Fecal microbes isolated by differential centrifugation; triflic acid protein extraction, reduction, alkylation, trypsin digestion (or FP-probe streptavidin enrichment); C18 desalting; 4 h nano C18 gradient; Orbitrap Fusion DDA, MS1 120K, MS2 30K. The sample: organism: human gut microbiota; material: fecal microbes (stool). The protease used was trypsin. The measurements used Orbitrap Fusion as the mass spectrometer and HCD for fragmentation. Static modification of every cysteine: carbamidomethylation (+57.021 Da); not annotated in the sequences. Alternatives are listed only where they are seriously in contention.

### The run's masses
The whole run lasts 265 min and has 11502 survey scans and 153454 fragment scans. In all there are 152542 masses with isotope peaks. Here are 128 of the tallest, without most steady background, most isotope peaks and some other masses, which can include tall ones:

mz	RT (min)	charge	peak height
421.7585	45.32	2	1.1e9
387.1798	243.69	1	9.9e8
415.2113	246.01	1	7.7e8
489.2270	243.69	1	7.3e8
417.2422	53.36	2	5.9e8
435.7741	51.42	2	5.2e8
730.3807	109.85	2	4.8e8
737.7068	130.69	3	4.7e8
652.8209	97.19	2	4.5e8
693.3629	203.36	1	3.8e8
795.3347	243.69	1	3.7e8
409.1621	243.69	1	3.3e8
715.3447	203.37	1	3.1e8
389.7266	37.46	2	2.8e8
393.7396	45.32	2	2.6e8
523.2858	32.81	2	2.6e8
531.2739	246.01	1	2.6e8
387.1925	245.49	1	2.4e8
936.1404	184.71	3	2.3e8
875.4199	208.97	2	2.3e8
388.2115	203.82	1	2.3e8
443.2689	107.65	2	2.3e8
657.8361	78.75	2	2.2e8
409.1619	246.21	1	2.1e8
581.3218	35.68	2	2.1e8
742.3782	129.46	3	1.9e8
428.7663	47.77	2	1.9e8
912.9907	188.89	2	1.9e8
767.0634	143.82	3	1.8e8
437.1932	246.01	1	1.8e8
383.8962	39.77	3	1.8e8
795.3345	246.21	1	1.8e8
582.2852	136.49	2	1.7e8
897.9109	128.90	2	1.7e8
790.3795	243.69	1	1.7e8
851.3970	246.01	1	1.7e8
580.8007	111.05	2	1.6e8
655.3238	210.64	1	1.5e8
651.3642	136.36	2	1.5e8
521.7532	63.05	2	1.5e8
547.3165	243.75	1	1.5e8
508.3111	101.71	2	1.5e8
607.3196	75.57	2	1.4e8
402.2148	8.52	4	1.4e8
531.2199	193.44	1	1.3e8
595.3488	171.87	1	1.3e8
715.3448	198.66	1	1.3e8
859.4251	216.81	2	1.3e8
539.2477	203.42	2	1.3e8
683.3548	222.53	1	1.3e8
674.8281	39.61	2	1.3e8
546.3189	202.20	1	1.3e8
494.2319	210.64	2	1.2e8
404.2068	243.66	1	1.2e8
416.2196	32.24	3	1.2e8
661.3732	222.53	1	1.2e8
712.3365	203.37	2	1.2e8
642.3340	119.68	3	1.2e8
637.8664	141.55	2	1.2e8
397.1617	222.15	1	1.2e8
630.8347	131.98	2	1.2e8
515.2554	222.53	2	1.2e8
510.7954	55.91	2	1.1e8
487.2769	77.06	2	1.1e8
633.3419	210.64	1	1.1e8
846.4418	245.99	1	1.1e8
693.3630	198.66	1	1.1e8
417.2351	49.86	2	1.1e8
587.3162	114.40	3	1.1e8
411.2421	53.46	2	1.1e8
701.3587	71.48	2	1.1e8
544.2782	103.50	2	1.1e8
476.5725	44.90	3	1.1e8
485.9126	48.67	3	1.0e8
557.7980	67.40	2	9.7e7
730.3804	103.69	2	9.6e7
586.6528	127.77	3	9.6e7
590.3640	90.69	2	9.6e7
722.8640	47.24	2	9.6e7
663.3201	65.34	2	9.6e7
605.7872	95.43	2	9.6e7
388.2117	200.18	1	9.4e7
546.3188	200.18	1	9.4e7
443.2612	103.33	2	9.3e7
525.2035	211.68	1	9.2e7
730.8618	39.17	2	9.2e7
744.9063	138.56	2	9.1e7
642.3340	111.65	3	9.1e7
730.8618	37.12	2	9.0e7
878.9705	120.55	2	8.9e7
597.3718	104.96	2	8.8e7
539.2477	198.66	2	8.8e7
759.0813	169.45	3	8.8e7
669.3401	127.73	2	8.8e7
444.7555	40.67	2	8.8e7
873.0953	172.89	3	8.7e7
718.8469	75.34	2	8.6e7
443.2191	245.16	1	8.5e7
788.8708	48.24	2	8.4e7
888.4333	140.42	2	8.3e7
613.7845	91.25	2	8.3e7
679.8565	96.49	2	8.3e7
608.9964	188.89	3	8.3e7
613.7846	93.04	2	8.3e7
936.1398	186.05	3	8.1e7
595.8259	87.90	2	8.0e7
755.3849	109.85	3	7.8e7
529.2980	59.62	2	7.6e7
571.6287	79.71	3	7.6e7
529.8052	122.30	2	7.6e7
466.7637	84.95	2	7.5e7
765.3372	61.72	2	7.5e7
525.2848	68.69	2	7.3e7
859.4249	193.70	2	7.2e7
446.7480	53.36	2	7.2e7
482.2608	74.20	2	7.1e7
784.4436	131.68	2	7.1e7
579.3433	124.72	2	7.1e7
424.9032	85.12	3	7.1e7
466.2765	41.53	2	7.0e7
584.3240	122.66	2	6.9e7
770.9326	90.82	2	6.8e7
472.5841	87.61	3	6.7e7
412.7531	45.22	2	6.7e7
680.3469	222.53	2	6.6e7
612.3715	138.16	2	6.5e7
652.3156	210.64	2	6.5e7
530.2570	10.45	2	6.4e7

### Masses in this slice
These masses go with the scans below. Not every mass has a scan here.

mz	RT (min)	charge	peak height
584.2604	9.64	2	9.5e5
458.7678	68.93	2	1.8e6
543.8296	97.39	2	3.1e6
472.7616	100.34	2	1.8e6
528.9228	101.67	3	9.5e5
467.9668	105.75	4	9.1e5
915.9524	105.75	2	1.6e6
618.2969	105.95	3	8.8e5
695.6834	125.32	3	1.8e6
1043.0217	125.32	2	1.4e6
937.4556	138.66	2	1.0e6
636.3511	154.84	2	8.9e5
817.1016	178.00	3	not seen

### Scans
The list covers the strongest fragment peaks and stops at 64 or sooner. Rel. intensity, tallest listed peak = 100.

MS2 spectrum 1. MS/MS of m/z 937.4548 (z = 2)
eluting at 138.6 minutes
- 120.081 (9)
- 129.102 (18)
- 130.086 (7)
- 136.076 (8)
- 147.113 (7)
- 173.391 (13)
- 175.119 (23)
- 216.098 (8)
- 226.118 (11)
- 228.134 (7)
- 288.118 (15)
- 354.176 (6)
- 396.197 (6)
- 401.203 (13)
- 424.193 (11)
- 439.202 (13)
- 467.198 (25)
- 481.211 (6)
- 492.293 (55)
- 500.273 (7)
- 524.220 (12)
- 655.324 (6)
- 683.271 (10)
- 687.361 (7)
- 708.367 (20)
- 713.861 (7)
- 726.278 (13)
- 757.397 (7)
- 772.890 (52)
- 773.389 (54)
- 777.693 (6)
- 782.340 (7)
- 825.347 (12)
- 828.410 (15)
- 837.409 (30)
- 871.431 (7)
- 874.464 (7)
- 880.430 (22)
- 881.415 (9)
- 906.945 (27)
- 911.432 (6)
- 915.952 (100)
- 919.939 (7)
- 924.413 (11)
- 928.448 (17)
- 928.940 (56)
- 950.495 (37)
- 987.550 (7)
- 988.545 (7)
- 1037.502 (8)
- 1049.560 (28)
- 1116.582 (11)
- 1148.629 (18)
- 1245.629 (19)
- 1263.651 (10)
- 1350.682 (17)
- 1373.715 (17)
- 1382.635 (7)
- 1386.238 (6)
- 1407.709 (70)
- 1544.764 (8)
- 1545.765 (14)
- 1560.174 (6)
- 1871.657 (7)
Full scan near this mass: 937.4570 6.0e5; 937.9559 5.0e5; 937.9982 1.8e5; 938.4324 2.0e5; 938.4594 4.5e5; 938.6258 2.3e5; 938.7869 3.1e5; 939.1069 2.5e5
Marked peaks: 120.081 [Imm-F] | 175.119 [y1] | 216.098 [int. SQ] | 401.203 [int. SDVV] | 439.202 [a4] | 467.198 [b4] | 492.293 [y4] | 524.220 [b5] | 708.367 [y6] | 726.278 [b7] | 772.890 [y14^2] | 773.389 [y14^2 M+1] | 825.347 [b8] | 828.410 [y15-NH3^2] | 837.409 [y7] | 871.431 [y16-H2O^2] | 880.430 [y16^2] | 924.413 [b9] | 928.448 [precursor-H2O^2] | 928.940 [precursor-NH3^2] | 950.495 [y8] | 1037.502 [b10] | 1049.560 [y9] | 1148.629 [y10] | 1245.629 [y11-H2O] | 1263.651 [y11] | 1350.682 [y12] | 1407.709 [y13] | 1544.764 [y14] | 1545.765 [y14 M+1]
Plausible peptides: {"[+43.0058]-ASQHGSDVVIETDFGLR": 0.80}

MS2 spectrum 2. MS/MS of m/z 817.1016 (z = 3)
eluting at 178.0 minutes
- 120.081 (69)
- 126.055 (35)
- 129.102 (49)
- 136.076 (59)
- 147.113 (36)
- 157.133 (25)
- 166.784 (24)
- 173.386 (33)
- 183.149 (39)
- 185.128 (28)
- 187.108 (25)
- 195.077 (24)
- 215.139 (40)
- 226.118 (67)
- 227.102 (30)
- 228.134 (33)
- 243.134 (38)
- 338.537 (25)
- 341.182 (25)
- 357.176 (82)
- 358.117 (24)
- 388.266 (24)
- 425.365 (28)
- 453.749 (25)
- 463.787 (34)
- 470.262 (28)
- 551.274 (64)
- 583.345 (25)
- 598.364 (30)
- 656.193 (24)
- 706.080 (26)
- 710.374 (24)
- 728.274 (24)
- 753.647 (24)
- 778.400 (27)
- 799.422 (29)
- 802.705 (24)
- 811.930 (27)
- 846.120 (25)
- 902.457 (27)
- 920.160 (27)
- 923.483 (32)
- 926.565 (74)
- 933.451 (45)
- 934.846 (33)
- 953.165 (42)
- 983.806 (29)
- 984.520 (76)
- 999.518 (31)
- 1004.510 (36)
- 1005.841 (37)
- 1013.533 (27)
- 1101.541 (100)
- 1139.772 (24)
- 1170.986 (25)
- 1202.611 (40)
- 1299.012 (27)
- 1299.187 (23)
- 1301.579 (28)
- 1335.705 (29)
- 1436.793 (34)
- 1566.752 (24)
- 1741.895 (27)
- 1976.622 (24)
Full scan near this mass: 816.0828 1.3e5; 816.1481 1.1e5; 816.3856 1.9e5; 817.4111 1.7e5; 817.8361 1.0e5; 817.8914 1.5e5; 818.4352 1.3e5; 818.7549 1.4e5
Marked peaks: 129.102 [y1-H2O] | 147.113 [y1] | 215.139 [a2] | 226.118 [int. PAG] | 228.134 [int. VAG] | 243.134 [b2] | 357.176 [b3] | 470.262 [b4] | 551.274 [y11^2] | 583.345 [b5] | 933.451 [y9] | 1101.541 [y11]
Plausible peptides: {"LENLLPEPLVAGTPAGELTEEGAK isolated at M+1": 0.90}

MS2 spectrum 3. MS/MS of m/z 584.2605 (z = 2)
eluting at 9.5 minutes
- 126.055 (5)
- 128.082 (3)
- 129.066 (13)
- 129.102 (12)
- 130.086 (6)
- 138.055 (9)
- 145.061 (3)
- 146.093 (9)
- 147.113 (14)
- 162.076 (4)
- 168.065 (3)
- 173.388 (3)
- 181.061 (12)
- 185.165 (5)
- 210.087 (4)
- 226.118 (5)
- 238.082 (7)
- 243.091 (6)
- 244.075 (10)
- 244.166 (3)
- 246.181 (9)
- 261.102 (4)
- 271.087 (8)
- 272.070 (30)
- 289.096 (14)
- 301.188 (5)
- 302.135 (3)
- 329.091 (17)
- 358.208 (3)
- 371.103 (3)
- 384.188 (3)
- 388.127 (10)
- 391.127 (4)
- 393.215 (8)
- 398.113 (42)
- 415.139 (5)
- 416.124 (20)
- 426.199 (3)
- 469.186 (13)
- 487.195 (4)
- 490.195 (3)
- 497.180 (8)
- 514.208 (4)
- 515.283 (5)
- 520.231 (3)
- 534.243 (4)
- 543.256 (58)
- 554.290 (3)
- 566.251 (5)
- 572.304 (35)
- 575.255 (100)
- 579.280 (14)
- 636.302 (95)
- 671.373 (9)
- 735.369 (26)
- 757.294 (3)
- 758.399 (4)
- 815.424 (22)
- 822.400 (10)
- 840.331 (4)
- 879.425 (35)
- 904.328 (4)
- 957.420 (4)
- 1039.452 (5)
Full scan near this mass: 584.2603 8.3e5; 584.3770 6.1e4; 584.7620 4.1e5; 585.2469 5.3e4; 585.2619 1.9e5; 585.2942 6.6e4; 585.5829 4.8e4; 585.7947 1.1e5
Marked peaks: 129.102 [y1-H2O] | 130.086 [y1-NH3] | 145.061 [int. GS] | 147.113 [y1] | 246.181 [y2] | 261.102 [a2] | 271.087 [b2-H2O] | 272.070 [b2-NH3] | 289.096 [b2] | 329.091 [b3-NH3] | 391.127 [int. GGEM[+15.9949]] | 393.215 [y3] | 415.139 [b4-H2O] | 416.124 [b4-NH3] | 514.208 [b5-H2O] | 515.283 [y5-CH4SO] | 520.231 [y10^2] | 572.304 [y6-CH4SO] | 575.255 [precursor-H2O^2] | 579.280 [y5] | 636.302 [y6] | 671.373 [y7-CH4SO] | 735.369 [y7] | 757.294 [b8-H2O] | 758.399 [y8-CH4SO] | 815.424 [y9-CH4SO] | 822.400 [y8] | 879.425 [y9] | 904.328 [b9-H2O] | 1039.452 [y10]
Plausible peptides: {"QCGSVGGEM[+15.9949]VK": 0.99}

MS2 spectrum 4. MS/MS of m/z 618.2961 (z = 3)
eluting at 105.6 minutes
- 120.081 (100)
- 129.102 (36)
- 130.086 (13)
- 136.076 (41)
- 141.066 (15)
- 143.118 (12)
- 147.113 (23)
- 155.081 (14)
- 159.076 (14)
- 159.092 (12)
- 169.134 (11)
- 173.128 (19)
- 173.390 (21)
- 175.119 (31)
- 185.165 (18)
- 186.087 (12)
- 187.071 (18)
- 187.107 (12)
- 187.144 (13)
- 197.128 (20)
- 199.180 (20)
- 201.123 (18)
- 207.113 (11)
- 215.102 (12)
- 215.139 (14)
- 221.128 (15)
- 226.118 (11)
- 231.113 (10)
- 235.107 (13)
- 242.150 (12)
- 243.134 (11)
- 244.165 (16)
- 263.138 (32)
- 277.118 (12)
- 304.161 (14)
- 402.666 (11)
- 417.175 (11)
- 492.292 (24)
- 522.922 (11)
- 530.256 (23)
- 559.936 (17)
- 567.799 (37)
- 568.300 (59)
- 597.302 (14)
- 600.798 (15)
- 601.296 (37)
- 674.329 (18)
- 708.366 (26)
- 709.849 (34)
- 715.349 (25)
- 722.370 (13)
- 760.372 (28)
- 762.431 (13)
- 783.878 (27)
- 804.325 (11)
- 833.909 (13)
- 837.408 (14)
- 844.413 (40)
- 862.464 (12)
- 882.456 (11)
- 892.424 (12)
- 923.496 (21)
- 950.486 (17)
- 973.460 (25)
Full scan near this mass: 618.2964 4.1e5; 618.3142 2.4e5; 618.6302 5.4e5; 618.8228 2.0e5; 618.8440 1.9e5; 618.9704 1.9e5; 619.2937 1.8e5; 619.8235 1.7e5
Marked peaks: 120.081 [Imm-F] | 141.066 [b2-H2O] | 159.076 [b2] | 175.119 [y1] | 304.161 [y5^2] | 402.666 [b8^2] | 492.292 [y4] | 522.922 [y14^3] | 708.366 [y6] | 715.349 [y13^2] | 783.878 [y14^2] | 804.325 [b8] | 837.408 [y7] | 950.486 [y8]
Plausible peptides: {"ASQHGSDVVIETDFGLR, carrying a sodium ion in place of a proton (+21.982 Da) at an undetermined site": 0.90}

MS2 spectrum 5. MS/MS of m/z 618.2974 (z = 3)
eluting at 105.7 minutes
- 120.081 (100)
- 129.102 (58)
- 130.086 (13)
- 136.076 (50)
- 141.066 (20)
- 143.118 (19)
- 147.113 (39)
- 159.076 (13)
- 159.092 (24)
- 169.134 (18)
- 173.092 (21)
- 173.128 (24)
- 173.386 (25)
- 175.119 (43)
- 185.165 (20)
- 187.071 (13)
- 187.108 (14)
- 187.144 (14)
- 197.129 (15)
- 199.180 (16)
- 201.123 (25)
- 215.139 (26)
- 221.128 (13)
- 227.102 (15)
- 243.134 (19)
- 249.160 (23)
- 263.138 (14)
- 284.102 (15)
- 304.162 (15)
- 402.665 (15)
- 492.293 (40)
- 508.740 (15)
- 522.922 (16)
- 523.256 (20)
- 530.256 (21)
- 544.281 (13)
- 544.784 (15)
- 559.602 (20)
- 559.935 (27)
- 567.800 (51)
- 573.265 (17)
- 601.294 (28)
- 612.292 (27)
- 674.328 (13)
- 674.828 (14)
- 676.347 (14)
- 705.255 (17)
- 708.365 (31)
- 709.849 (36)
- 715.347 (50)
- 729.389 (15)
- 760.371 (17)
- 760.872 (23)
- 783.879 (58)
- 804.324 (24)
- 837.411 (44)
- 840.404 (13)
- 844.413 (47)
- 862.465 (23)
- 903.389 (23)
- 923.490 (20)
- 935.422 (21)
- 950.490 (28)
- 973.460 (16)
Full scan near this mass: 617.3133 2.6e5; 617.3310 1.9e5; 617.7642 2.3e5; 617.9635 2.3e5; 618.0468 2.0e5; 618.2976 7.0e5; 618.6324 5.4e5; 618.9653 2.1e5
The same precursor as scan 4 and at about the same time. The peaks in common include that scan's y4, y5^2, y6, y7, y8, y13^2, y14^2 and y14^3.
Marked peaks: 120.081 [Imm-F] | 141.066 [b2-H2O] | 159.076 [b2] | 175.119 [y1] | 304.162 [y5^2] | 402.665 [b8^2] | 492.293 [y4] | 508.740 [b10^2] | 522.922 [y14^3] | 523.256 [y14^3 M+1] | 573.265 [b11^2] | 612.292 [precursor-H2O^3] | 705.255 [b7] | 708.365 [y6] | 715.347 [y13^2] | 783.879 [y14^2] | 804.324 [b8] | 837.411 [y7] | 903.389 [b9] | 950.490 [y8]
Plausible peptides: {"ASQHGSDVVIETDFGLR plus a sodium ion in place of a proton (+21.982 Da), site not determined": 0.90}

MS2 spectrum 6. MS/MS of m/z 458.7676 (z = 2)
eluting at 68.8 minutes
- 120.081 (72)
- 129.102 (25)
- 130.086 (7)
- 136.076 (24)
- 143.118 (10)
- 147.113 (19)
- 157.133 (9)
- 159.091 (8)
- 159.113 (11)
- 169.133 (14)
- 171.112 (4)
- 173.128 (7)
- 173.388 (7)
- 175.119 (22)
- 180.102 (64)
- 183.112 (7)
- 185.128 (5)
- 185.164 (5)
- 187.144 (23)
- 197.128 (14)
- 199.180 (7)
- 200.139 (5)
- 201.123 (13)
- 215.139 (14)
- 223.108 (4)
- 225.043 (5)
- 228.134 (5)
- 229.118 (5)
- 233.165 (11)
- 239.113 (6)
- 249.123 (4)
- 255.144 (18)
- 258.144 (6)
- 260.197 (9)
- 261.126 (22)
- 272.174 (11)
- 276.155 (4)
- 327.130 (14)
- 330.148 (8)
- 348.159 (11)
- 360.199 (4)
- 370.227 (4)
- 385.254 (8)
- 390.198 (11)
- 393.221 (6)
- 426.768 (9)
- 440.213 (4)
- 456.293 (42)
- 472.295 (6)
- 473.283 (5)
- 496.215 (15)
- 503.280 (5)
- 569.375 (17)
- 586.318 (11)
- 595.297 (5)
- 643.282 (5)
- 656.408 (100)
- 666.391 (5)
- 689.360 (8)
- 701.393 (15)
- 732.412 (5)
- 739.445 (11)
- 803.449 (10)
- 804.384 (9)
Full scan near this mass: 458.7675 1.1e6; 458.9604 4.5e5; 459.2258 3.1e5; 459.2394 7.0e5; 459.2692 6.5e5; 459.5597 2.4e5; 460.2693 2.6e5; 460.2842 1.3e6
Marked peaks: 175.119 [y1] | 197.128 [b2-CH4SO] | 255.144 [y2-NH3] | 261.126 [b2] | 272.174 [y2] | 330.148 [b3-H2O] | 348.159 [b3] | 385.254 [y3] | 393.221 [y7-H2O^2] | 426.768 [precursor-CH4SO^2] | 456.293 [y4] | 569.375 [y5] | 656.408 [y6] | 739.445 [y7-CH4SO] | 803.449 [y7]
Plausible peptides: {"LM[+15.9949]SIALPR": 0.99}

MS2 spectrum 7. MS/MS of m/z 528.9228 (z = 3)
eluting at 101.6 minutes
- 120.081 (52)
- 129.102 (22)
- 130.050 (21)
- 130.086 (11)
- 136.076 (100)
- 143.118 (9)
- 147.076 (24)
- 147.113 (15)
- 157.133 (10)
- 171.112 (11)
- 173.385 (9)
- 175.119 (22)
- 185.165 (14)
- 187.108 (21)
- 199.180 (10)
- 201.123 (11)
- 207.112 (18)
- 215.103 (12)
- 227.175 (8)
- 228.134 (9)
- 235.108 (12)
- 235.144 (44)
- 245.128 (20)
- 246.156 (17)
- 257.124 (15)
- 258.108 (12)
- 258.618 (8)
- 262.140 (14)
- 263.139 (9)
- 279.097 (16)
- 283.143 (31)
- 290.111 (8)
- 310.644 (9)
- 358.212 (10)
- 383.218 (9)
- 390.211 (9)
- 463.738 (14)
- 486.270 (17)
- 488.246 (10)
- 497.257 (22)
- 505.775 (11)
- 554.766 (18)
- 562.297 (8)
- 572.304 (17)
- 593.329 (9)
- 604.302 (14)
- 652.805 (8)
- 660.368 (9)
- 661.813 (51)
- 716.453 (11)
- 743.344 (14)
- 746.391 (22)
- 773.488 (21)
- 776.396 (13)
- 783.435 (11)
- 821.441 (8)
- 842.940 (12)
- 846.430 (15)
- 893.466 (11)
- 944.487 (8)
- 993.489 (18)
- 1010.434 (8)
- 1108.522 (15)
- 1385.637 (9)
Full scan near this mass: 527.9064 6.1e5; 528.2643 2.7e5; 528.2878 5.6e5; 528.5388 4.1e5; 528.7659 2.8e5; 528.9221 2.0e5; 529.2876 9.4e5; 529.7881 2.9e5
Marked peaks: 120.081 [Imm-F] | 136.076 [Imm-Y] | 175.119 [y1] | 187.108 [int. DV-CO] | 215.103 [int. DV] | 235.144 [a2] | 245.128 [b2-H2O] | 246.156 [y2] | 263.139 [b2] | 279.097 [int. YD] | 486.270 [y4-NH3] | 488.246 [y8-H2O^2] | 497.257 [y8^2] | 554.766 [y9^2] | 604.302 [y10^2] | 652.805 [y11-H2O^2] | 661.813 [y11^2] | 743.344 [y12^2] | 846.430 [y7] | 993.489 [y8] | 1108.522 [y9]
Plausible peptides: {"VYDVDFDLDKEAR": 0.99}

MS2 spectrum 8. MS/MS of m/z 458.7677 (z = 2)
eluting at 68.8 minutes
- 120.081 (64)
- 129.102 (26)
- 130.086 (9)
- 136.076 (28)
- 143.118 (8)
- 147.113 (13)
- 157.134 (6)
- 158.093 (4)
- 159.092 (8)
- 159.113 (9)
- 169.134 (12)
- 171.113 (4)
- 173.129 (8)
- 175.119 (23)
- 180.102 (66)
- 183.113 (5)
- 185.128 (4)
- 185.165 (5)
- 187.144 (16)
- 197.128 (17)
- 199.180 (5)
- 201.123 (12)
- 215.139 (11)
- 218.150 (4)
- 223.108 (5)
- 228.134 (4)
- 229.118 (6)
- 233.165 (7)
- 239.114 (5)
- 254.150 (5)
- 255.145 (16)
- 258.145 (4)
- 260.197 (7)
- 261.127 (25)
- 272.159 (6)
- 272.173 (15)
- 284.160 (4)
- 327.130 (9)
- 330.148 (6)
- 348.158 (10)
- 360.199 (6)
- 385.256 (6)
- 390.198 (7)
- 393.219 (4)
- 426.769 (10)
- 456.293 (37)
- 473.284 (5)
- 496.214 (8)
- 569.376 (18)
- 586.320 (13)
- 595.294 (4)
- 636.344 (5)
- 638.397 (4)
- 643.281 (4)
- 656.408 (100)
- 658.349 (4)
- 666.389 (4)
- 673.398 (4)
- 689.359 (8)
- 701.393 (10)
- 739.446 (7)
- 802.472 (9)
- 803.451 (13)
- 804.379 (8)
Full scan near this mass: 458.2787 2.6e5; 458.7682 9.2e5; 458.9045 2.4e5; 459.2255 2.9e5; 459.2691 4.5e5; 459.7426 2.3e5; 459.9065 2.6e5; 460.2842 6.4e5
The same precursor as scan 6 and at about the same time. Shared peaks include scan 6's b3, y1, y2, y3, y4, y5, y6 and y7.
Marked peaks: 158.093 [y1-NH3] | 175.119 [y1] | 197.128 [b2-CH4SO] | 254.150 [int. SIA-H2O] | 255.145 [y2-NH3] | 261.127 [b2] | 272.159 [int. SIA] | 272.173 [y2] | 284.160 [b3-CH4SO] | 330.148 [b3-H2O] | 348.158 [b3] | 385.256 [y3] | 393.219 [y7-H2O^2] | 426.769 [precursor-CH4SO^2] | 456.293 [y4] | 569.376 [y5] | 638.397 [y6-H2O] | 656.408 [y6] | 739.446 [y7-CH4SO] | 803.451 [y7]
Plausible peptides: {"LM[+15.9949]SIALPR": 0.99}

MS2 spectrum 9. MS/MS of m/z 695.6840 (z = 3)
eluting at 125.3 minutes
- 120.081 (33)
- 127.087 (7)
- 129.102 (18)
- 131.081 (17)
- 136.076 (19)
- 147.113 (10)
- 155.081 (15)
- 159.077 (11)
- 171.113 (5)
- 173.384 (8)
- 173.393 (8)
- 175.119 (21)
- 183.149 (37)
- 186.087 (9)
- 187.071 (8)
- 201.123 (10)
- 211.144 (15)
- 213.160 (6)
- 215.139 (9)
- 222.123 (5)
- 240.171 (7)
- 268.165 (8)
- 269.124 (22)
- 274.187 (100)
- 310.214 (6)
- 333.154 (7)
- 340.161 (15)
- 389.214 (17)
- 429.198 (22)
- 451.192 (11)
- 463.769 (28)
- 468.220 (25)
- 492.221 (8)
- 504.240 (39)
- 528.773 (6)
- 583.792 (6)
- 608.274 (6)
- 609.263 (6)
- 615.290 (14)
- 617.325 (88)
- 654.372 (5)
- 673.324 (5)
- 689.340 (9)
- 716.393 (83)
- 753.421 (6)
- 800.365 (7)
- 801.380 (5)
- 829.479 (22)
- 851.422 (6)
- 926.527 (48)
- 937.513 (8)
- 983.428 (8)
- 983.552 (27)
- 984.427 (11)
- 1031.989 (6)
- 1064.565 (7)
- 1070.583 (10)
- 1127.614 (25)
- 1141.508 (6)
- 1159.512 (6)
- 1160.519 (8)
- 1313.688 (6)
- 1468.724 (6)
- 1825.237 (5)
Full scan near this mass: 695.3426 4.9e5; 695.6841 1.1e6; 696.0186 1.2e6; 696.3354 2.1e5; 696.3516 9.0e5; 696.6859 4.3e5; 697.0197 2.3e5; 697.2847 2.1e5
Marked peaks: 120.081 [Imm-F] | 127.087 [int. PG-CO] | 131.081 [a2] | 155.081 [int. PG] | 159.077 [b2] | 175.119 [y1] | 183.149 [int. PI-CO] | 186.087 [int. NA] | 211.144 [int. PI] | 213.160 [int. IV] | 268.165 [int. GPI] | 269.124 [int. PGN] | 274.187 [y2] | 310.214 [int. PIV] | 333.154 [int. QFG] | 340.161 [int. APGN] | 389.214 [y3] | 463.769 [y8^2] | 468.220 [int. PGNAQ] | 504.240 [y4] | 608.274 [b7-H2O] | 609.263 [b7-NH3] | 615.290 [int. PGNAQF] | 617.325 [y5] | 716.393 [y6] | 829.479 [y7] | 926.527 [y8] | 983.552 [y9] | 1070.583 [y10] | 1127.614 [y11] | 1141.508 [b13-H2O] | 1159.512 [b13] | 1160.519 [b13 M+1] | 1468.724 [b16]
Plausible peptides: {"SAPGNAQFGQGSGPIVLDDVR": 0.99}

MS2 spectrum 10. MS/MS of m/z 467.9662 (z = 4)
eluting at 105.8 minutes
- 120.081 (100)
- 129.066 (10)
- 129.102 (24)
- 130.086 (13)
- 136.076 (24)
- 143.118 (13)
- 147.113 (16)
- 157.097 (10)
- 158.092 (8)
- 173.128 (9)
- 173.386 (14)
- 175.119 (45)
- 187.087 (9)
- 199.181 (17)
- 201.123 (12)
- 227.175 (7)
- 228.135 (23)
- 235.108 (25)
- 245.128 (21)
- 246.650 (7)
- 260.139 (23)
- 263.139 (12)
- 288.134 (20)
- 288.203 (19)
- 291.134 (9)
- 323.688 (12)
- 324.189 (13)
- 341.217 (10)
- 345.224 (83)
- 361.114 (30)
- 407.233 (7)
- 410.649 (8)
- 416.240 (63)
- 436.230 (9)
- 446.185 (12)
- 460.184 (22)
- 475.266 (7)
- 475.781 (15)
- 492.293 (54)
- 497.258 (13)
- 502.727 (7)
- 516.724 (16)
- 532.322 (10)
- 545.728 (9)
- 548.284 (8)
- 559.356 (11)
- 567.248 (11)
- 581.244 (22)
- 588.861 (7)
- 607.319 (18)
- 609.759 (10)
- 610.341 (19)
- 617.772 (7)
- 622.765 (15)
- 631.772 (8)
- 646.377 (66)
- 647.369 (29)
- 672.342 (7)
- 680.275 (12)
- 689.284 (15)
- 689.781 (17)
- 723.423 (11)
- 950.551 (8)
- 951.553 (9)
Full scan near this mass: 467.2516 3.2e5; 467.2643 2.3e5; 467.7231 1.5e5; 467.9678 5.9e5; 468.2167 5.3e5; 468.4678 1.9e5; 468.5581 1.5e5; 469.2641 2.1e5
Compared with scan 5, this peptide measures about 15.97 Da heavier. Shared peaks include that scan's y1 and y4. Moved by the same mass, divided by the ion's charge: scan 5's b8^2 to 410.649, b10^2 to 516.724, b11^2 to 581.244.
Marked peaks: 120.081 [Imm-F] | 158.092 [y1-NH3] | 175.119 [y1] | 246.650 [y4^2] | 288.203 [y2] | 345.224 [y3] | 361.114 [b7^2] | 410.649 [b8^2] | 460.184 [b9^2] | 475.266 [y4-NH3] | 492.293 [y4] | 516.724 [b10^2] | 581.244 [b11^2] | 607.319 [y5] | 622.765 [b12-H2O^2] | 631.772 [b12^2] | 680.275 [b13-H2O^2] | 689.284 [b13^2] | 689.781 [b13^2 M+1]
Plausible peptides: {"ASQHGSDVVIETDFGLR + a calcium ion in place of two protons (+37.947 Da) (site open)": 0.90}

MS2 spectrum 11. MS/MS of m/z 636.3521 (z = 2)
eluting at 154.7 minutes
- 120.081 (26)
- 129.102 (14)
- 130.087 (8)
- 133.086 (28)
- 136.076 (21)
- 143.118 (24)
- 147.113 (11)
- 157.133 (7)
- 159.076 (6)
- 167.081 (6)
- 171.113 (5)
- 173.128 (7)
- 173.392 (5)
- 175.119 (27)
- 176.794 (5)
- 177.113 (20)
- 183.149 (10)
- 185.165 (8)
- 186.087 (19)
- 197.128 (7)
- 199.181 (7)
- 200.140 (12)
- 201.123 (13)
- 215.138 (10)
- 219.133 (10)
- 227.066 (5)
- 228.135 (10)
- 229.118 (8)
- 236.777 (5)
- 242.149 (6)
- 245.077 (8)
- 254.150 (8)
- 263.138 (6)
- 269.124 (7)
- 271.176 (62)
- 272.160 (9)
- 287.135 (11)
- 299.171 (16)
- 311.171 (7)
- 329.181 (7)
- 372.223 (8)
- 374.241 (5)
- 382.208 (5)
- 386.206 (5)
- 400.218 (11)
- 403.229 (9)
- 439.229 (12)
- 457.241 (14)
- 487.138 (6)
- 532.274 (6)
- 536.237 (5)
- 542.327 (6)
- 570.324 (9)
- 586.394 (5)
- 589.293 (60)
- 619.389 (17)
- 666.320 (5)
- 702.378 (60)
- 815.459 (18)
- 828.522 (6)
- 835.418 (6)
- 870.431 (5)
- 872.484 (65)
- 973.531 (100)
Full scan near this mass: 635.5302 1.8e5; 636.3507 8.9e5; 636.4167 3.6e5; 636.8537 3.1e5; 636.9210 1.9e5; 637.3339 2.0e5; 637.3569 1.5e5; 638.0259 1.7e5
Marked peaks: 143.118 [int. GI-CO] | 159.076 [int. TG] | 171.113 [int. GI] | 175.119 [y1] | 186.087 [b3] | 197.128 [int. IT-H2O] | 201.123 [int. LD-CO] | 215.138 [int. IT] | 228.135 [int. GGI] | 229.118 [int. LD] | 254.150 [int. GIT-H2O] | 271.176 [a4] | 272.160 [int. GIT] | 299.171 [b4] | 329.181 [int. GGIT] | 372.223 [a5] | 382.208 [b5-H2O] | 386.206 [y3-NH3] | 400.218 [b5] | 403.229 [y3] | 439.229 [b6-H2O] | 457.241 [b6] | 532.274 [y4] | 542.327 [a7] | 570.324 [b7] | 589.293 [y5] | 702.378 [y6] | 815.459 [y7] | 872.484 [y8] | 973.531 [y9]
Plausible peptides: {"AGGITGILGELDR": 0.99}

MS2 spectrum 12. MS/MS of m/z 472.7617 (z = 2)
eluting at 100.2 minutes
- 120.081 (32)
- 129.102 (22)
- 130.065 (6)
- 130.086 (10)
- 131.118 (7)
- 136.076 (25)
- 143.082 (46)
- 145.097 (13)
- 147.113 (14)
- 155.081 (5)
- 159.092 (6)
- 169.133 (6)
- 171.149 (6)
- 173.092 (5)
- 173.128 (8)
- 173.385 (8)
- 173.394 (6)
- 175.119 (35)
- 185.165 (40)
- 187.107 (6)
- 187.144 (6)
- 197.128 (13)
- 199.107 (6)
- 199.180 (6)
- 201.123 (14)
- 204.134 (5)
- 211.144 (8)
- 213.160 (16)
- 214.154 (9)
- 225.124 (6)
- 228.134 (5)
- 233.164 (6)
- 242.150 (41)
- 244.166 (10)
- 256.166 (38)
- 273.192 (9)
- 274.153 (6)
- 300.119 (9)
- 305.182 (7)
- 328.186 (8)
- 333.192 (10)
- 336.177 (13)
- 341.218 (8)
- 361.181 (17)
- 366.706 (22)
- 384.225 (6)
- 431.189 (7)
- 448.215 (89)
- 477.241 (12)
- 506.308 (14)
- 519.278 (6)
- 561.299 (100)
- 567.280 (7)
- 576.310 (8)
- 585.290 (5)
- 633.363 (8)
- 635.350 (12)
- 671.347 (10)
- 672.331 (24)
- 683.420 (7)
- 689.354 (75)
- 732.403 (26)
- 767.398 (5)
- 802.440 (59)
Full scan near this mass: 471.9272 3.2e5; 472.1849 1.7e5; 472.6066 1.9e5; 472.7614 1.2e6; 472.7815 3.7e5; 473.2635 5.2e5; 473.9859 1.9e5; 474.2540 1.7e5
Marked peaks: 129.102 [y1-H2O] | 130.086 [y1-NH3] | 143.082 [b2] | 147.113 [y1] | 256.166 [b3] | 336.177 [y5-H2O^2] | 384.225 [b4] | 561.299 [y4] | 671.347 [y5-H2O] | 672.331 [y5-NH3] | 689.354 [y5] | 802.440 [y6]
Plausible peptides: {"AAIQEREK": 0.55}

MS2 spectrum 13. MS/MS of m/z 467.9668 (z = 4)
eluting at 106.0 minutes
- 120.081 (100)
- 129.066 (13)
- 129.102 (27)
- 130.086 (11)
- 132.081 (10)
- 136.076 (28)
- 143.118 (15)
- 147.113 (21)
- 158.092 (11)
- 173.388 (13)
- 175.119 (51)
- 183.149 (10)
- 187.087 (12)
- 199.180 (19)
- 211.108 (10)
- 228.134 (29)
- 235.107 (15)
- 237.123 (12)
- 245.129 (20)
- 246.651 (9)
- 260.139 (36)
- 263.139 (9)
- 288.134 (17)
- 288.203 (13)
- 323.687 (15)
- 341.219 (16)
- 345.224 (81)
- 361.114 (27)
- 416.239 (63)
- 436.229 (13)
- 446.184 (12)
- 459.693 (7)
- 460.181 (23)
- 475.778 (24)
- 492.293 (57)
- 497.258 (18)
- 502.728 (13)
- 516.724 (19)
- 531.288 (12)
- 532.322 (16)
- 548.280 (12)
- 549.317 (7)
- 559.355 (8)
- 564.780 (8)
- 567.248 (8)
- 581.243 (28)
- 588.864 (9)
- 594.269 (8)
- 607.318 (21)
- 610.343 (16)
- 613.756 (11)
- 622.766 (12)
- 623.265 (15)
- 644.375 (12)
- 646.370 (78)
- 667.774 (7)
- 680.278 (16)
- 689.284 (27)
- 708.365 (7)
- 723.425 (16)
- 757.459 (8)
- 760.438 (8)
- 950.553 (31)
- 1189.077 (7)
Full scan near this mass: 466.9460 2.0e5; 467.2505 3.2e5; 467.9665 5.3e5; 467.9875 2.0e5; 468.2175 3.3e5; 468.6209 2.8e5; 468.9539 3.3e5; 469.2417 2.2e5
The same precursor as scan 10 and at about the same time. Shared peaks include scan 10's b11^2, b13^2, y1, y2, y3, y4, y4^2 and y5.
Marked peaks: 120.081 [Imm-F] | 158.092 [y1-NH3] | 175.119 [y1] | 246.651 [y4^2] | 288.203 [y2] | 345.224 [y3] | 361.114 [b7^2] | 460.181 [b9^2] | 492.293 [y4] | 516.724 [b10^2] | 581.243 [b11^2] | 607.318 [y5] | 622.766 [b12-H2O^2] | 623.265 [b12-H2O^2 M+1] | 680.278 [b13-H2O^2] | 689.284 [b13^2] | 708.365 [y6]
Plausible peptides: {"ASQHGSDVVIETDFGLR + a calcium ion in place of two protons (+37.947 Da) (site open)": 0.90}

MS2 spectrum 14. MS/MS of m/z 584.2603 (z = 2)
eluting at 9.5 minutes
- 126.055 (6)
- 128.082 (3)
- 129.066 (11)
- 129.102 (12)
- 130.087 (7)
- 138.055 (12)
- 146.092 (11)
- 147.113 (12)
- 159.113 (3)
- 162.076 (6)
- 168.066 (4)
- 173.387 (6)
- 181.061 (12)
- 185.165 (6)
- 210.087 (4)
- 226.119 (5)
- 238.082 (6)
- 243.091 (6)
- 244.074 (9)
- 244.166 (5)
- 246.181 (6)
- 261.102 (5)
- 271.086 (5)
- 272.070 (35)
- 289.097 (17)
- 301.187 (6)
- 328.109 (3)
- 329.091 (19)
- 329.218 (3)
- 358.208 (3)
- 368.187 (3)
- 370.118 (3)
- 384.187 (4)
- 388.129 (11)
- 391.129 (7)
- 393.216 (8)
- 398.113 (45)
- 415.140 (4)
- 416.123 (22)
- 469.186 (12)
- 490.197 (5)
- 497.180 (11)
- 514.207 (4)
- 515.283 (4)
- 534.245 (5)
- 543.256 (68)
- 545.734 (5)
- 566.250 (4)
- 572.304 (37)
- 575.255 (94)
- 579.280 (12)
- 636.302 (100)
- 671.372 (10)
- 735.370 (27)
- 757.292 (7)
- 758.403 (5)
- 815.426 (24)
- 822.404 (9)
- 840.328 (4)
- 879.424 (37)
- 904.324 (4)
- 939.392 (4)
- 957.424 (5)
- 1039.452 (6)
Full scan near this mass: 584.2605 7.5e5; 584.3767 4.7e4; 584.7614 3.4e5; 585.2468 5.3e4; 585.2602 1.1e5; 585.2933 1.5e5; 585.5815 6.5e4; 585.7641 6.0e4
The same precursor as scan 3 and at about the same time. Shared peaks include that scan's y2, y3, y5, y6, y7, y8, y9 and y10.
Marked peaks: 129.102 [y1-H2O] | 130.087 [y1-NH3] | 147.113 [y1] | 246.181 [y2] | 261.102 [a2] | 271.086 [b2-H2O] | 272.070 [b2-NH3] | 289.097 [b2] | 328.109 [b3-H2O] | 329.091 [b3-NH3] | 329.218 [y3-CH4SO] | 368.187 [y7^2] | 391.129 [int. GGEM[+15.9949]] | 393.216 [y3] | 415.140 [b4-H2O] | 416.123 [b4-NH3] | 514.207 [b5-H2O] | 515.283 [y5-CH4SO] | 572.304 [y6-CH4SO] | 575.255 [precursor-H2O^2] | 579.280 [y5] | 636.302 [y6] | 671.372 [y7-CH4SO] | 735.370 [y7] | 757.292 [b8-H2O] | 758.403 [y8-CH4SO] | 815.426 [y9-CH4SO] | 822.404 [y8] | 879.424 [y9] | 904.324 [b9-H2O] | 1039.452 [y10]
Plausible peptides: {"QCGSVGGEM[+15.9949]VK": 0.99}

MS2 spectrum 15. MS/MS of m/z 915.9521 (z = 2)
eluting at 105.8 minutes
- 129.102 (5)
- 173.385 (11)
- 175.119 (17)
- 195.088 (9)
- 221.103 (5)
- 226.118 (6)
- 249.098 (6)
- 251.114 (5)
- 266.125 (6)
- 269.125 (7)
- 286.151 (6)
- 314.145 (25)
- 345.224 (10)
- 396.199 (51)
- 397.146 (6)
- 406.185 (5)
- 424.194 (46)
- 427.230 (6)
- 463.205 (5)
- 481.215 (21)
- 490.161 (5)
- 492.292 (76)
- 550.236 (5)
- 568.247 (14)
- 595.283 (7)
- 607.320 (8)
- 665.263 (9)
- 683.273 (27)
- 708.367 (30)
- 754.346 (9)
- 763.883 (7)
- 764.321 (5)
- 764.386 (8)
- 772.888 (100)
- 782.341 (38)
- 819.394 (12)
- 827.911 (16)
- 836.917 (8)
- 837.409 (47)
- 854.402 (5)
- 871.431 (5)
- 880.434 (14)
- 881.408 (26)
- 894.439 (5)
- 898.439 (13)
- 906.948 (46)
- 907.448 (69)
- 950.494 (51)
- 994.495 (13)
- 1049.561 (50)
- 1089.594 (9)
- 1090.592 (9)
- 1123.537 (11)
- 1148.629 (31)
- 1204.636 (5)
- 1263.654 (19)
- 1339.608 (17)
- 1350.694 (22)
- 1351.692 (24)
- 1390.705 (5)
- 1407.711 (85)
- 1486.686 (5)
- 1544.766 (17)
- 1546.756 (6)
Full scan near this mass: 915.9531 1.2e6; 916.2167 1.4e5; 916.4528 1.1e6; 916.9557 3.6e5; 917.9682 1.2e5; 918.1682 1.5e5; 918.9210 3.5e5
Against scan 4, the neutral mass is about 21.98 Da lighter. Shared peaks include scan 4's y1, y4, y6, y7 and y8. Moved by the same mass, divided by the ion's charge: scan 4's b8 to 782.341, y14^2 to 772.888.
Marked peaks: 175.119 [y1] | 195.088 [int. HG] | 266.125 [int. QH] | 269.125 [b3-H2O] | 345.224 [y3] | 396.199 [a4] | 397.146 [int. HGSD] | 406.185 [b4-H2O] | 424.194 [b4] | 463.205 [b5-H2O] | 481.215 [b5] | 492.292 [y4] | 550.236 [b6-H2O] | 568.247 [b6] | 607.320 [y5] | 665.263 [b7-H2O] | 683.273 [b7] | 708.367 [y6] | 754.346 [a8] | 763.883 [y14-H2O^2] | 764.386 [y14-H2O^2 M+1] | 772.888 [y14^2] | 782.341 [b8] | 819.394 [y7-H2O] | 827.911 [y15-H2O^2] | 836.917 [y15^2] | 837.409 [y7] | 871.431 [y16-H2O^2] | 880.434 [y16^2] | 881.408 [b9] | 906.948 [precursor-H2O^2] | 907.448 [precursor-H2O^2 M+1] | 950.494 [y8] | 994.495 [b10] | 1049.561 [y9] | 1123.537 [b11] | 1148.629 [y10] | 1263.654 [y11] | 1339.608 [b13] | 1350.694 [y12] | 1351.692 [y12 M+1] | 1407.711 [y13] | 1486.686 [b14] | 1544.766 [y14]
Plausible peptides: {"ASQHGSDVVIETDFGLR": 0.99}

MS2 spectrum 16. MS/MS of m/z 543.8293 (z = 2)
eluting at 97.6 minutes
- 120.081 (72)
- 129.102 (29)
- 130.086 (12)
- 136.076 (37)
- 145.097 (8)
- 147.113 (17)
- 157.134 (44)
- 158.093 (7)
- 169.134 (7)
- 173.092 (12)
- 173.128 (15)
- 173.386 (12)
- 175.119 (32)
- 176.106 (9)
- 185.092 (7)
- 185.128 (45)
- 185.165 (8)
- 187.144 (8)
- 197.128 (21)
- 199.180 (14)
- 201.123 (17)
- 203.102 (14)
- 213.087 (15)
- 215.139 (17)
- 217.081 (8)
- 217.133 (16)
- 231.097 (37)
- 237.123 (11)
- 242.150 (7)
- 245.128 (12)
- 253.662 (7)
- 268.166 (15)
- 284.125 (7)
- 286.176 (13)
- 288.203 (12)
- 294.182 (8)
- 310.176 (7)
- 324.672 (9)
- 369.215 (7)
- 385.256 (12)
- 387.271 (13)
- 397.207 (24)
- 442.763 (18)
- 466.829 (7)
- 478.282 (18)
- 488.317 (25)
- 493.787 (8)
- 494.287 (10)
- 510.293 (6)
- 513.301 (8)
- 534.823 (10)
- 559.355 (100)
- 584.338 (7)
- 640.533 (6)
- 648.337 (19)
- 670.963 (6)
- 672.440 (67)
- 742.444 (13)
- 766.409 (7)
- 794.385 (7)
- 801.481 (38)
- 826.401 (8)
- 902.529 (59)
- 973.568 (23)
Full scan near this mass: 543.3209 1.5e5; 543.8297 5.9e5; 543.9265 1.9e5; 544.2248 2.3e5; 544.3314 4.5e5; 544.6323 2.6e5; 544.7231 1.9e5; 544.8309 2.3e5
Marked peaks: 145.097 [int. AT-CO] | 157.134 [a2] | 158.093 [y1-NH3] | 173.092 [int. AT] | 173.128 [int. TV-CO] | 175.119 [y1] | 185.128 [b2] | 201.123 [int. TV] | 203.102 [int. TE-CO] | 213.087 [int. TE-H2O] | 231.097 [int. TE] | 268.166 [b3-H2O] | 286.176 [b3] | 288.203 [y2] | 387.271 [y3] | 397.207 [b4-H2O] | 442.763 [y8-H2O^2] | 478.282 [y9-H2O^2] | 488.317 [y4] | 510.293 [b5-H2O] | 534.823 [precursor-H2O^2] | 559.355 [y5] | 672.440 [y6] | 801.481 [y7] | 902.529 [y8] | 973.568 [y9]
Plausible peptides: {"LATEIATVLR": 0.99}

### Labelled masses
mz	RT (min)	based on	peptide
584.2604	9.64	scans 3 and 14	QCGSVGGEM[+15.9949]VK
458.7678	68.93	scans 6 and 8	LM[+15.9949]SIALPR
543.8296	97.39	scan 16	LATEIATVLR
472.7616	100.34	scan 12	AAIQEREK (uncertain)
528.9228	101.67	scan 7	VYDVDFDLDKEAR
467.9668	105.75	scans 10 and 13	ASQHGSDVVIETDFGLR + a calcium ion in place of two protons (+37.947 Da) (site open)
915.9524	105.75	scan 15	ASQHGSDVVIETDFGLR
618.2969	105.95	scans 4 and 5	ASQHGSDVVIETDFGLR, carrying a sodium ion in place of a proton (+21.982 Da) at an undetermined site
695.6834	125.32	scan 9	SAPGNAQFGQGSGPIVLDDVR
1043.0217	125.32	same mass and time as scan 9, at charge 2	SAPGNAQFGQGSGPIVLDDVR
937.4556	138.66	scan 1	[+43.0058]-ASQHGSDVVIETDFGLR (uncertain)
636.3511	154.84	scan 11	AGGITGILGELDR
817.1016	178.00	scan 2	LENLLPEPLVAGTPAGELTEEGAK isolated at M+1